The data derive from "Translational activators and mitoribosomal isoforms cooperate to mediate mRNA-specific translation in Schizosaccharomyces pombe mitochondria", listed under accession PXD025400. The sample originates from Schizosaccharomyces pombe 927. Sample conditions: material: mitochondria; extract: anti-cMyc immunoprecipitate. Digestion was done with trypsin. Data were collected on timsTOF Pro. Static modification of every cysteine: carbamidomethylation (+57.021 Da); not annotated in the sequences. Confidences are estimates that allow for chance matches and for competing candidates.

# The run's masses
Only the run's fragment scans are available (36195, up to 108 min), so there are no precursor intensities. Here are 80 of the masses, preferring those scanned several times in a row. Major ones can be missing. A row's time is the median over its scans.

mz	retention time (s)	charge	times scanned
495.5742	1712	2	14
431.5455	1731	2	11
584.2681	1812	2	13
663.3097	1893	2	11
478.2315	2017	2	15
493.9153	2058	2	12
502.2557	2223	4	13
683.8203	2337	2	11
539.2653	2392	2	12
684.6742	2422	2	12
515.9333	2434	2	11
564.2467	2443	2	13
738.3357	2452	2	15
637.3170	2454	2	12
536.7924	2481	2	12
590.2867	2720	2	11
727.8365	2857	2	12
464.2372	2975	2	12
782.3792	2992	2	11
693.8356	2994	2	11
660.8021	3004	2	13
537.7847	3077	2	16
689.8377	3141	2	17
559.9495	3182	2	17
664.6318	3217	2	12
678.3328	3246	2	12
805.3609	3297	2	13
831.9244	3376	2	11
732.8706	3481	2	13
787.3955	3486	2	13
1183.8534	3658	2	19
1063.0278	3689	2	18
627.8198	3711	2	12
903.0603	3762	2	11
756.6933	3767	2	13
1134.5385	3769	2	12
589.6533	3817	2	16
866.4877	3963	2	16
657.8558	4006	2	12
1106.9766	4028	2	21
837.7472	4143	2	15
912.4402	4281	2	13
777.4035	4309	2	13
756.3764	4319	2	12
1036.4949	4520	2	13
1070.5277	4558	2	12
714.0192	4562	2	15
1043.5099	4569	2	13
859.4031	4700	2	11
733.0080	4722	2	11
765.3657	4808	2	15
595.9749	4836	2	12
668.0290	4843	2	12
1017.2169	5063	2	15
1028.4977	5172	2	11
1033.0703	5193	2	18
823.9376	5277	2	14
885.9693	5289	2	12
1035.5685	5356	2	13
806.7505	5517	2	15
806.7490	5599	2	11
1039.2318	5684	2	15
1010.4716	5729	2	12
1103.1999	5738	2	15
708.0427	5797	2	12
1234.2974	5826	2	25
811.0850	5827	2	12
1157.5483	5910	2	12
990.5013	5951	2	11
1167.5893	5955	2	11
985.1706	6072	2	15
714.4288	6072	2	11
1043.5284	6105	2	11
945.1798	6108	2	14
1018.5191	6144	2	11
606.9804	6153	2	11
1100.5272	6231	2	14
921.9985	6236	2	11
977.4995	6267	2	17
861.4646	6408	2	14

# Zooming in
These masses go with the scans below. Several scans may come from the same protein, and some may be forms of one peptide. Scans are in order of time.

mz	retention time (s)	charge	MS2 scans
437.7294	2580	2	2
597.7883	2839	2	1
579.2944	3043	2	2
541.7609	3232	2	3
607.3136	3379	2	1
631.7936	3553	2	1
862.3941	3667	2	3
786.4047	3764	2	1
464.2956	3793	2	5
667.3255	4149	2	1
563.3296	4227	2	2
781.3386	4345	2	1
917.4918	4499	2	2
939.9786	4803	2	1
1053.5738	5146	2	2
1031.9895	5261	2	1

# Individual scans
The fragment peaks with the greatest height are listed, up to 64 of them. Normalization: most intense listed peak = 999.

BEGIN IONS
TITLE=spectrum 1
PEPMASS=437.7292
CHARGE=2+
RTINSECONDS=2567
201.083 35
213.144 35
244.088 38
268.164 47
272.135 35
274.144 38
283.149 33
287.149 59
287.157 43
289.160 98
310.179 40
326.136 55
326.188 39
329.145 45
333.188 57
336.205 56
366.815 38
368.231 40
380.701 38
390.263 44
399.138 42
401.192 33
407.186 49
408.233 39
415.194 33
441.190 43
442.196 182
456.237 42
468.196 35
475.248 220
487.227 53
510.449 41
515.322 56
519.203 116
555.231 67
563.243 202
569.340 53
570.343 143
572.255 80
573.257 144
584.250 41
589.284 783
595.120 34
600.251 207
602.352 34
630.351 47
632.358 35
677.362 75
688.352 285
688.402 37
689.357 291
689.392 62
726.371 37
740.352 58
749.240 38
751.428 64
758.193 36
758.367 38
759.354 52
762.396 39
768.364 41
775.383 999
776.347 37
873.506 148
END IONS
Peptide matches: {"VSVNWNR": "99%"}
Protein: Eukaryotic translation initiation factor 3 subunit B (SPAC25G10.08, Q10425)
Annotated peaks: 289.160 y2; 589.284 y4; 688.352 y5; 775.383 y6; 272.135 y2-NH3; 572.255 y4-NH3; 268.164 b3-H2O; 487.227 internal SVNW

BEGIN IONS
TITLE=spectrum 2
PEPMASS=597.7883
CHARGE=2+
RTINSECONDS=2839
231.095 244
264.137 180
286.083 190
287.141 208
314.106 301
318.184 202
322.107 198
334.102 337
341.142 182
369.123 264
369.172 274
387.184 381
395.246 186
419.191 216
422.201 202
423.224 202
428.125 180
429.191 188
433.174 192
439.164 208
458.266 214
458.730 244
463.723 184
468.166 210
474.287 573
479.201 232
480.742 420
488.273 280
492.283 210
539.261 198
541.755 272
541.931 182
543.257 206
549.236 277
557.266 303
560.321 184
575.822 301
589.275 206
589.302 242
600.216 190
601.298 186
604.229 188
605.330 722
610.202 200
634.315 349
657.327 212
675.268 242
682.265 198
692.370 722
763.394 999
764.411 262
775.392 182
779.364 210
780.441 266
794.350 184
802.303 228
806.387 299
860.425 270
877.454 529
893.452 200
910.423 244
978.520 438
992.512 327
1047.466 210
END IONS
Peptide matches: {"SETNASMDLVK": "99%"}
Protein: Elongation factor Ts, mitochondrial (tsf1, Q9HGL5)
Annotated peaks: 474.287 y4; 605.330 y5; 692.370 y6; 763.394 y7; 877.454 y8; 860.425 y8-NH3; 480.742 y9-H2O(2+); 589.275 precursor-NH3(2+)

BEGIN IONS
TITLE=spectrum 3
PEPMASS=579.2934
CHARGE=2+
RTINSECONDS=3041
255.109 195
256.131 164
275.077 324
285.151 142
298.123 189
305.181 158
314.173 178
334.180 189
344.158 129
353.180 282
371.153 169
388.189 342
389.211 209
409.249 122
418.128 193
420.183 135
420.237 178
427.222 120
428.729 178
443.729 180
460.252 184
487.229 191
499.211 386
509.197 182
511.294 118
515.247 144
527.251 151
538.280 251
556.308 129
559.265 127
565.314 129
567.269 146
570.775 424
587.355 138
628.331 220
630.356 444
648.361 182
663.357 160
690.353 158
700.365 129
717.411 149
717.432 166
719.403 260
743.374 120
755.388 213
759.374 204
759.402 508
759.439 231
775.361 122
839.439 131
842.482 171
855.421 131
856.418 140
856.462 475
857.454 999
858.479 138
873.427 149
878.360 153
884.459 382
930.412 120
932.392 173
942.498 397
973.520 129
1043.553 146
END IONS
Peptide matches: {"SDVPEQIVDR": "65%"}
Protein: Eukaryotic translation initiation factor 3 subunit B (SPAC25G10.08, Q10425), if the peptide is right
Annotated peaks: 389.211 y3; 630.356 y5; 759.402 y6; 856.462 y7; 428.729 y7(2+); 839.439 y7-NH3; 570.775 precursor-NH3(2+)

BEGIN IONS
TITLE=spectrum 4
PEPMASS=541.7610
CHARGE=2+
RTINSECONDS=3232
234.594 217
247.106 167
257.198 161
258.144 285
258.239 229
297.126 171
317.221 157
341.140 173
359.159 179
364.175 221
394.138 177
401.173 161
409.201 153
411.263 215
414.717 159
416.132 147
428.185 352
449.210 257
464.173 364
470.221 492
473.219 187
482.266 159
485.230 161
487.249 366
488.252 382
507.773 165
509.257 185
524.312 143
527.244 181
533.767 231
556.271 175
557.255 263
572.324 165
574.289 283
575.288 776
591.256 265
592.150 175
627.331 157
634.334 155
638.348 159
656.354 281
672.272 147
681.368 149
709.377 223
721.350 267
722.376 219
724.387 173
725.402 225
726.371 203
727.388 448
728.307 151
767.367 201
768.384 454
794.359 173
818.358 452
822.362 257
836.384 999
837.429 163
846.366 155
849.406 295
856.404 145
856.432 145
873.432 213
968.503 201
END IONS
Peptide matches: {"FVDFSPNEK": "99%"}
Protein: Eukaryotic translation initiation factor 3 subunit B (SPAC25G10.08, Q10425)
Annotated peaks: 487.249 y4; 574.289 y5; 721.350 y6; 836.384 y7; 258.144 y2-H2O; 470.221 y4-NH3; 556.271 y5-H2O; 557.255 y5-NH3; 818.358 y7-H2O

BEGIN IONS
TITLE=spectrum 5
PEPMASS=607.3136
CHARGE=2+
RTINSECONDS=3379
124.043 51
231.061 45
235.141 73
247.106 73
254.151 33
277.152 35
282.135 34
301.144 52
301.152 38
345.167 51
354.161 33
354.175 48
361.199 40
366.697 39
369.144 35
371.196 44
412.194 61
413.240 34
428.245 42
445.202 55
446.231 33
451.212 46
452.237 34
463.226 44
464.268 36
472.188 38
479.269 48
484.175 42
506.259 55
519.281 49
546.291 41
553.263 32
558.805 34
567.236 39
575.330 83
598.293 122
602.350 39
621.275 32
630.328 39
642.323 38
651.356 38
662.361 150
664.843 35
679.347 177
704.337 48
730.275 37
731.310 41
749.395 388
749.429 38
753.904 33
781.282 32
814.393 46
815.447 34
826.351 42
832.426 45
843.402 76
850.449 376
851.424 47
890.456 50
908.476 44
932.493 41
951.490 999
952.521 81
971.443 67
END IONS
Peptide matches: {"YVTTSSTIWR": "99%"}
Protein: Eukaryotic translation initiation factor 3 subunit B (SPAC25G10.08, Q10425)
Annotated peaks: 361.199 y2; 575.330 y4; 662.361 y5; 749.395 y6; 850.449 y7; 951.490 y8; 832.426 y7-H2O

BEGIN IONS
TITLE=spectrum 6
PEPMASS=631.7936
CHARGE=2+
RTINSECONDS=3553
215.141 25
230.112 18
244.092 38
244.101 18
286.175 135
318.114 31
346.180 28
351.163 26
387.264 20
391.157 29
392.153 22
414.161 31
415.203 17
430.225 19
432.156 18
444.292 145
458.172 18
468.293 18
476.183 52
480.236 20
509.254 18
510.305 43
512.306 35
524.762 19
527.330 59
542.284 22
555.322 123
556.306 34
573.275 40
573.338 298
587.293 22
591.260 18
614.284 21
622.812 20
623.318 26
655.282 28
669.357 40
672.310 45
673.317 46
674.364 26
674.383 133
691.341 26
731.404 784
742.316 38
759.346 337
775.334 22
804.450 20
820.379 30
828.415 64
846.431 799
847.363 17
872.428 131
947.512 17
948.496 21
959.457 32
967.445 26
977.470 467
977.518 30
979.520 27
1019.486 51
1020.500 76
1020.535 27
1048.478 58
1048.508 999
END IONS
Peptide matches: {"DQFISYYGNR": "90%"}
Protein: Eukaryotic translation initiation factor 3 subunit B (SPAC25G10.08, Q10425)
Annotated peaks: 346.180 y3; 509.254 y4; 672.310 y5; 759.346 y6; 872.428 y7; 1019.486 y8; 244.092 b2; 391.157 b3; 655.282 y5-NH3; 742.316 y6-NH3; 573.275 b5-H2O

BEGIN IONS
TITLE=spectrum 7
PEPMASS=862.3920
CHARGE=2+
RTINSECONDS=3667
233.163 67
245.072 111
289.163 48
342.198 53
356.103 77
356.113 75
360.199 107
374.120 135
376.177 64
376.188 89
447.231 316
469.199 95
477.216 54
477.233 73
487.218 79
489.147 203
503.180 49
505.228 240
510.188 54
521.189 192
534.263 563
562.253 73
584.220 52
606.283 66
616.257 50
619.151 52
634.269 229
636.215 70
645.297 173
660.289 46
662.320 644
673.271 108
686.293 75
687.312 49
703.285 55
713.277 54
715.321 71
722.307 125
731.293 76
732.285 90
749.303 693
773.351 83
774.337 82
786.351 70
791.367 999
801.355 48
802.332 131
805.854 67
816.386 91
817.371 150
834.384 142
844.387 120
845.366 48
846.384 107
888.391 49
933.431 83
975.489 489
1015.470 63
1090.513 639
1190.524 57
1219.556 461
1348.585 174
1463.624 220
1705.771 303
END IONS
Peptide matches: {"LFDEEDIAEQSSANR": "99%"}
Protein: Eukaryotic translation initiation factor 3 subunit B (SPAC25G10.08, Q10425)
Annotated peaks: 289.163 y2; 360.199 y3; 447.231 y4; 534.263 y5; 662.320 y6; 791.367 y7; 975.489 y9; 1090.513 y10; 1219.556 y11; 1348.585 y12; 1463.624 y13; 805.854 y14(2+); 376.188 b3; 505.228 b4; 634.269 b5; 749.303 b6; 933.431 b8; 1190.524 b10; 645.297 y6-NH3; 773.351 y7-H2O; 774.337 y7-NH3; 845.366 y8-NH3; 487.218 b4-H2O; 616.257 b5-H2O; 731.293 b6-H2O; 233.163 a2; 477.233 a4; 374.120 internal DEE; 489.147 internal DEED; 521.189 internal FDEE

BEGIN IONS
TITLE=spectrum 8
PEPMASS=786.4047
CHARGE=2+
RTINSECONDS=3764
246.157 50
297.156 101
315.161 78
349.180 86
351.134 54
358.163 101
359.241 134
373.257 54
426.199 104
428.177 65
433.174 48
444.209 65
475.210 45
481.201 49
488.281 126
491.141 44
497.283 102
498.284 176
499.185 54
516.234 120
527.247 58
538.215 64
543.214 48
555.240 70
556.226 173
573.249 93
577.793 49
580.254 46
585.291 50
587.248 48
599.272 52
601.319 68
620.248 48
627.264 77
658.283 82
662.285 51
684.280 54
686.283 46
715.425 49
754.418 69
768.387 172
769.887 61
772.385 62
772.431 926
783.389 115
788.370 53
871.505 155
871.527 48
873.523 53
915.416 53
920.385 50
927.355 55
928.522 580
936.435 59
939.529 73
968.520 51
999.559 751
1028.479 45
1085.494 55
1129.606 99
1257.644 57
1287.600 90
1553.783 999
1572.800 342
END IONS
Peptide matches: {"QSVEEAGVGNLELAR": "99%"}
Protein: Elongation factor Ts, mitochondrial (tsf1, Q9HGL5)
Annotated peaks: 246.157 y2; 359.241 y3; 488.281 y4; 772.431 y7; 871.505 y8; 928.522 y9; 999.559 y10; 1257.644 y12; 444.209 b4; 573.249 b5; 754.418 y7-H2O; 297.156 b3-H2O; 426.199 b4-H2O; 555.240 b5-H2O; 556.226 b5-NH3; 627.264 b6-NH3; 684.280 b7-NH3; 358.163 internal VEE

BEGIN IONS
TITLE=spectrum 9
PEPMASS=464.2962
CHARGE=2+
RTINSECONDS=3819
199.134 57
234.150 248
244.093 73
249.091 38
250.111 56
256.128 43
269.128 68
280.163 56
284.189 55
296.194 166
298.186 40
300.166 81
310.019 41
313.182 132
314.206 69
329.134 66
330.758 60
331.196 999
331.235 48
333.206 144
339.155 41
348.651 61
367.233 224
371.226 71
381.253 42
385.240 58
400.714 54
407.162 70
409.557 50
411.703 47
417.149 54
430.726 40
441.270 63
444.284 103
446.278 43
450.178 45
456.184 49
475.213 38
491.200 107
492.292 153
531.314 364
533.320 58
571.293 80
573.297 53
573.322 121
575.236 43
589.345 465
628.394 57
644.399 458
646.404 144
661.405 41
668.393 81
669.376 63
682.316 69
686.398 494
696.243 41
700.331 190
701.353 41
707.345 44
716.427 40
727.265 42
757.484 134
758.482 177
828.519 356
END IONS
Peptide matches: {"VALISIPSK": "99%"}
Protein: Eukaryotic translation initiation factor 3 subunit B (SPAC25G10.08, Q10425)
Annotated peaks: 331.196 y3; 444.284 y4; 531.314 y5; 644.399 y6; 757.484 y7; 828.519 y8; 314.206 internal LIS

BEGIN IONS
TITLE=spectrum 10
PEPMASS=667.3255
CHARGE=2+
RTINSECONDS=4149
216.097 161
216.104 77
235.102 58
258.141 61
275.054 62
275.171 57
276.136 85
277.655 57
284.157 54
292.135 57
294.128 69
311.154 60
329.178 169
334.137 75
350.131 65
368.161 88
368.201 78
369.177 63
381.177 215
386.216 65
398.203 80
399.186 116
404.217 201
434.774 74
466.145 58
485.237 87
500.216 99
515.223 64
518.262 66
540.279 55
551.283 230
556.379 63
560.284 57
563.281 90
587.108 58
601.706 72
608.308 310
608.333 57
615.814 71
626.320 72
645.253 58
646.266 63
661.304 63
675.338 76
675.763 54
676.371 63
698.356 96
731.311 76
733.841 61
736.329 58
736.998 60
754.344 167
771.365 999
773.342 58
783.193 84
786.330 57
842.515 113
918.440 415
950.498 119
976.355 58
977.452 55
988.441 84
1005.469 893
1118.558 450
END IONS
Peptide matches: {"TNLSFYGFEQK": "99%"}
Protein: Eukaryotic translation initiation factor 3 subunit B (SPAC25G10.08, Q10425)
Annotated peaks: 275.171 y2; 404.217 y3; 551.283 y4; 608.308 y5; 771.365 y6; 918.440 y7; 1005.469 y8; 1118.558 y9; 216.097 b2; 329.178 b3; 563.281 b5; 258.141 y2-NH3; 754.344 y6-NH3; 988.441 y8-NH3; 398.203 b4-H2O; 399.186 b4-NH3; 368.161 internal FYG

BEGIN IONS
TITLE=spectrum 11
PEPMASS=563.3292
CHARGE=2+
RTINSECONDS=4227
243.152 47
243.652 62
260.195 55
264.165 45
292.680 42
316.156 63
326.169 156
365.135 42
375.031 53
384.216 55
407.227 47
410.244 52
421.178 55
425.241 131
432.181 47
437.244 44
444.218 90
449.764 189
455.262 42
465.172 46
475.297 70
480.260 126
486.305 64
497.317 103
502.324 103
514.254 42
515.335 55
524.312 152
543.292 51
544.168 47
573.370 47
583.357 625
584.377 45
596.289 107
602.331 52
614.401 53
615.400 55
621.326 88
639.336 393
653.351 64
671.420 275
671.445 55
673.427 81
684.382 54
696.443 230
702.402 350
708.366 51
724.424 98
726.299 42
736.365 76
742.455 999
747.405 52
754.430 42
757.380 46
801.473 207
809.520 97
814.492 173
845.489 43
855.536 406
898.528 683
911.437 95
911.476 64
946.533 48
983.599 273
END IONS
Peptide matches: {"NIPVEVVDLK": "99%"}
Protein: Eukaryotic translation initiation factor 3 subunit B (SPAC25G10.08, Q10425)
Annotated peaks: 260.195 y2; 573.370 y5; 702.402 y6; 801.473 y7; 898.528 y8; 449.764 y8(2+); 684.382 y6-H2O; 407.227 b4-NH3

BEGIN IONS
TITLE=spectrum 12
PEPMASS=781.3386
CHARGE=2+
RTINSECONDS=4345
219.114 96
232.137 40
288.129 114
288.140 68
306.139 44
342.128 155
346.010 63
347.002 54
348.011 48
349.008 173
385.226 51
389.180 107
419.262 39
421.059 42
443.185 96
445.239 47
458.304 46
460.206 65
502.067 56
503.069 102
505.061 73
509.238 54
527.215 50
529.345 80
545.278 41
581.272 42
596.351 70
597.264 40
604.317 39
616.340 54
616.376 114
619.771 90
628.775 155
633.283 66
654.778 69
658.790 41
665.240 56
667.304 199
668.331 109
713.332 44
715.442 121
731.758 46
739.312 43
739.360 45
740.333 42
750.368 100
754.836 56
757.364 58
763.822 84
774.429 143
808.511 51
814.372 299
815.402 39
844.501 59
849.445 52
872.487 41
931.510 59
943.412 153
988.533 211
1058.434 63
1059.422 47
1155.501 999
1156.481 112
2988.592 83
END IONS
Peptide matches: {"AFSTPDEFSFEER": "99%"}
Protein: Eukaryotic translation initiation factor 3 subunit B (SPAC25G10.08, Q10425)
Annotated peaks: 667.304 y5; 814.372 y6; 943.412 y7; 1058.434 y8; 1155.501 y9; 628.775 y10(2+); 219.114 b2; 306.139 b3; 619.771 y10-H2O(2+); 288.129 b3-H2O; 389.180 b4-H2O; 342.128 internal PDE

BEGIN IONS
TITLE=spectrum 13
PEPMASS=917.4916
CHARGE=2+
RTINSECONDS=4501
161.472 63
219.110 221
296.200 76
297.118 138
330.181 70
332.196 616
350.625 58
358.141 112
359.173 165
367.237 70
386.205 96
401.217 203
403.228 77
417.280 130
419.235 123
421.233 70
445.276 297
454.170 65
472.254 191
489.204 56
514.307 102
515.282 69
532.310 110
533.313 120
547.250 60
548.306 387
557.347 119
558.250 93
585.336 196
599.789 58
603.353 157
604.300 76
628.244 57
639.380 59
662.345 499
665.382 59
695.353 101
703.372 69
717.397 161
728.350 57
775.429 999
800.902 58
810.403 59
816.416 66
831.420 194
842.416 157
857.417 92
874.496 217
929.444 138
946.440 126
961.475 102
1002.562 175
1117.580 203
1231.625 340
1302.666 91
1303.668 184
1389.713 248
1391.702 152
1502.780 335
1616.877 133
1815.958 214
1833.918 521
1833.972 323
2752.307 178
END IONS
Peptide matches: {"FAIISANDQVLNSTNVK": "99%"}
Protein: Eukaryotic translation initiation factor 3 subunit B (SPAC25G10.08, Q10425)
Annotated peaks: 548.306 y5; 662.345 y6; 775.429 y7; 874.496 y8; 1002.562 y9; 1117.580 y10; 1231.625 y11; 1302.666 y12; 1389.713 y13; 695.353 y13(2+); 1502.780 y14; 219.110 b2; 332.196 b3; 445.276 b4; 532.310 b5; 603.353 b6; 717.397 b7; 514.307 b5-H2O; 585.336 b6-H2O; 1833.972 precursor; 386.205 internal ISAN

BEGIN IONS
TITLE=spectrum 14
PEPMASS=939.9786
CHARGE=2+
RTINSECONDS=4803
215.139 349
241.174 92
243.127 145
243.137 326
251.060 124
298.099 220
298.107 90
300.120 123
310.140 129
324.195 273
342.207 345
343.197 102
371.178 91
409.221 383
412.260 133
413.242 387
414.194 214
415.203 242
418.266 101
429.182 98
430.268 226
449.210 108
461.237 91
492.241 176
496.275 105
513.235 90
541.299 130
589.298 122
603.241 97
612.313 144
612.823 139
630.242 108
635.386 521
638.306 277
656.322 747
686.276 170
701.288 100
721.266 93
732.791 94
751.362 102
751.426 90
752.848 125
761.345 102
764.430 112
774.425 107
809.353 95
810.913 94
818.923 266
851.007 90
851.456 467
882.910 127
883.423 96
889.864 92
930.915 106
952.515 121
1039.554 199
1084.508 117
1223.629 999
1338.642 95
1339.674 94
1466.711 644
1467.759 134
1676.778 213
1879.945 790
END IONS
Peptide matches: {"EIVAQDPSSTSELLSFR": "99%"}
Protein: Elongation factor Ts, mitochondrial (tsf1, Q9HGL5)
Annotated peaks: 409.221 y3; 635.386 y5; 764.430 y6; 851.456 y7; 952.515 y8; 1039.554 y9; 1223.629 y11; 612.313 y11(2+); 1338.642 y12; 1466.711 y13; 818.923 y15(2+); 243.137 b2; 342.207 b3; 413.242 b4; 541.299 b5; 656.322 b6; 324.195 b3-H2O; 638.306 b6-H2O; 215.139 a2; 300.120 internal DPS

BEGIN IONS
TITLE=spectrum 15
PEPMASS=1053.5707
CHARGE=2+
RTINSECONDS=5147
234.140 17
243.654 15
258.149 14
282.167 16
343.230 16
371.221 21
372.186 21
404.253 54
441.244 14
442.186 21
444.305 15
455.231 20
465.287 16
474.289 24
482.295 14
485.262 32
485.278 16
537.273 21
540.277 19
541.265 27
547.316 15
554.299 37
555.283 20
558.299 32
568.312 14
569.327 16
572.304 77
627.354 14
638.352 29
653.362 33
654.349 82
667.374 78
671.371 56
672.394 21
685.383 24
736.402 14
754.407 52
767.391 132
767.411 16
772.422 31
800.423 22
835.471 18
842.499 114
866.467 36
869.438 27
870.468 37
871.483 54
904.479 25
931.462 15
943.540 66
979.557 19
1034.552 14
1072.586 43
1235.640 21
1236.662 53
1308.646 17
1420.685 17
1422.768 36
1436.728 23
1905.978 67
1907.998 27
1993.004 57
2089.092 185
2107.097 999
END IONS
Peptide matches: {"VTVGQSISVYETPSLALVDK": "90%"}
Protein: Eukaryotic translation initiation factor 3 subunit B (SPAC25G10.08, Q10425)
Annotated peaks: 474.289 y4; 842.499 y8; 943.540 y9; 1072.586 y10; 1235.640 y11; 485.278 b5; 572.304 b6; 685.383 b7; 772.422 b8; 871.483 b9; 1034.552 b10; 866.467 y16-H2O(2+); 554.299 b6-H2O; 555.283 b6-NH3; 667.374 b7-H2O; 754.407 b8-H2O; 372.186 internal VGQS; 482.295 internal PSLAL
Probable second peptide in the scan: ISGLSNVQAEELVEFSSGIK [z=2] - 404.253 y4; 638.352 y6; 671.371 b7; 767.391 y7; 870.468 b9; 1436.728 y13

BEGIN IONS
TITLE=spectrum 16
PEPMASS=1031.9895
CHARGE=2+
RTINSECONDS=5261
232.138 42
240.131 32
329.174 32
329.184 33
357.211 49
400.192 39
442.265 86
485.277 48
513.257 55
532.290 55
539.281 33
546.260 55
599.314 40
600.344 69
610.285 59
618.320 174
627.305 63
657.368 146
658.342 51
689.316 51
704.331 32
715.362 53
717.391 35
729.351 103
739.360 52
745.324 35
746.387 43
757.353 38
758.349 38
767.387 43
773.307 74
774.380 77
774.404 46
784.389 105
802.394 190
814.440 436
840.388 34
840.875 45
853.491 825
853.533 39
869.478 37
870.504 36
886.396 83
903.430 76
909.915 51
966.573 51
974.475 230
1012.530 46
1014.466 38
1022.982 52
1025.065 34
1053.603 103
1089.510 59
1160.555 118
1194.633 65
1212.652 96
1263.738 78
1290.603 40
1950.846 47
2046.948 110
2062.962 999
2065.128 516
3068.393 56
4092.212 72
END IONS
Peptide matches: {"IDGVQNFEWCPVSDALGR": "99%"}
Protein: Eukaryotic translation initiation factor 3 subunit B (SPAC25G10.08, Q10425)
Annotated peaks: 232.138 y2; 618.320 y6; 717.391 y7; 814.440 y8; 974.475 y9; 1160.555 y10; 513.257 b5; 627.305 b6; 774.380 b7; 903.430 b8; 1089.510 b9; 610.285 b6-NH3; 757.353 b7-NH3; 886.396 b8-NH3; 599.314 a6; 746.387 a7; 1022.982 precursor-H2O(2+); 2062.962 precursor

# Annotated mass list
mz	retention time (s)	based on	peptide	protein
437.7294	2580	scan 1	VSVNWNR	SPAC25G10.08
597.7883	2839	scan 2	SETNASMDLVK	tsf1
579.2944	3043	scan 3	SDVPEQIVDR (uncertain)	SPAC25G10.08, if the peptide is right
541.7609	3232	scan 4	FVDFSPNEK	SPAC25G10.08
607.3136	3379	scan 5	YVTTSSTIWR	SPAC25G10.08
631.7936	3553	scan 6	DQFISYYGNR	SPAC25G10.08
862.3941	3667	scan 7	LFDEEDIAEQSSANR	SPAC25G10.08
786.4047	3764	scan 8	QSVEEAGVGNLELAR	tsf1
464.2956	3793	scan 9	VALISIPSK	SPAC25G10.08
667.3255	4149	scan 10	TNLSFYGFEQK	SPAC25G10.08
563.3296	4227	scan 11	NIPVEVVDLK	SPAC25G10.08
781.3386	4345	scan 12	AFSTPDEFSFEER	SPAC25G10.08
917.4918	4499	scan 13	FAIISANDQVLNSTNVK	SPAC25G10.08
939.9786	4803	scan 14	EIVAQDPSSTSELLSFR	tsf1
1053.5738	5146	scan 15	VTVGQSISVYETPSLALVDK	SPAC25G10.08
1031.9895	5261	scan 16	IDGVQNFEWCPVSDALGR	SPAC25G10.08

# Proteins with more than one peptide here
- Scans 1, 4, 5, 6, 7, 9, 10, 11, 12, 13, 15 and 16: 12 peptides of Eukaryotic translation initiation factor 3 subunit B (SPAC25G10.08, Q10425). These scans cover residues 133-145, 164-180, 237-245, 325-344, 349-366, 387-395, 447-456, 471-498, 583-592 and 648-662 of its 725 residues. Scan 3 may belong here too.
- Scans 2, 8 and 14: 3 peptides of Elongation factor Ts, mitochondrial (tsf1, Q9HGL5). These scans cover residues 42-67 and 254-270 of its 299 residues.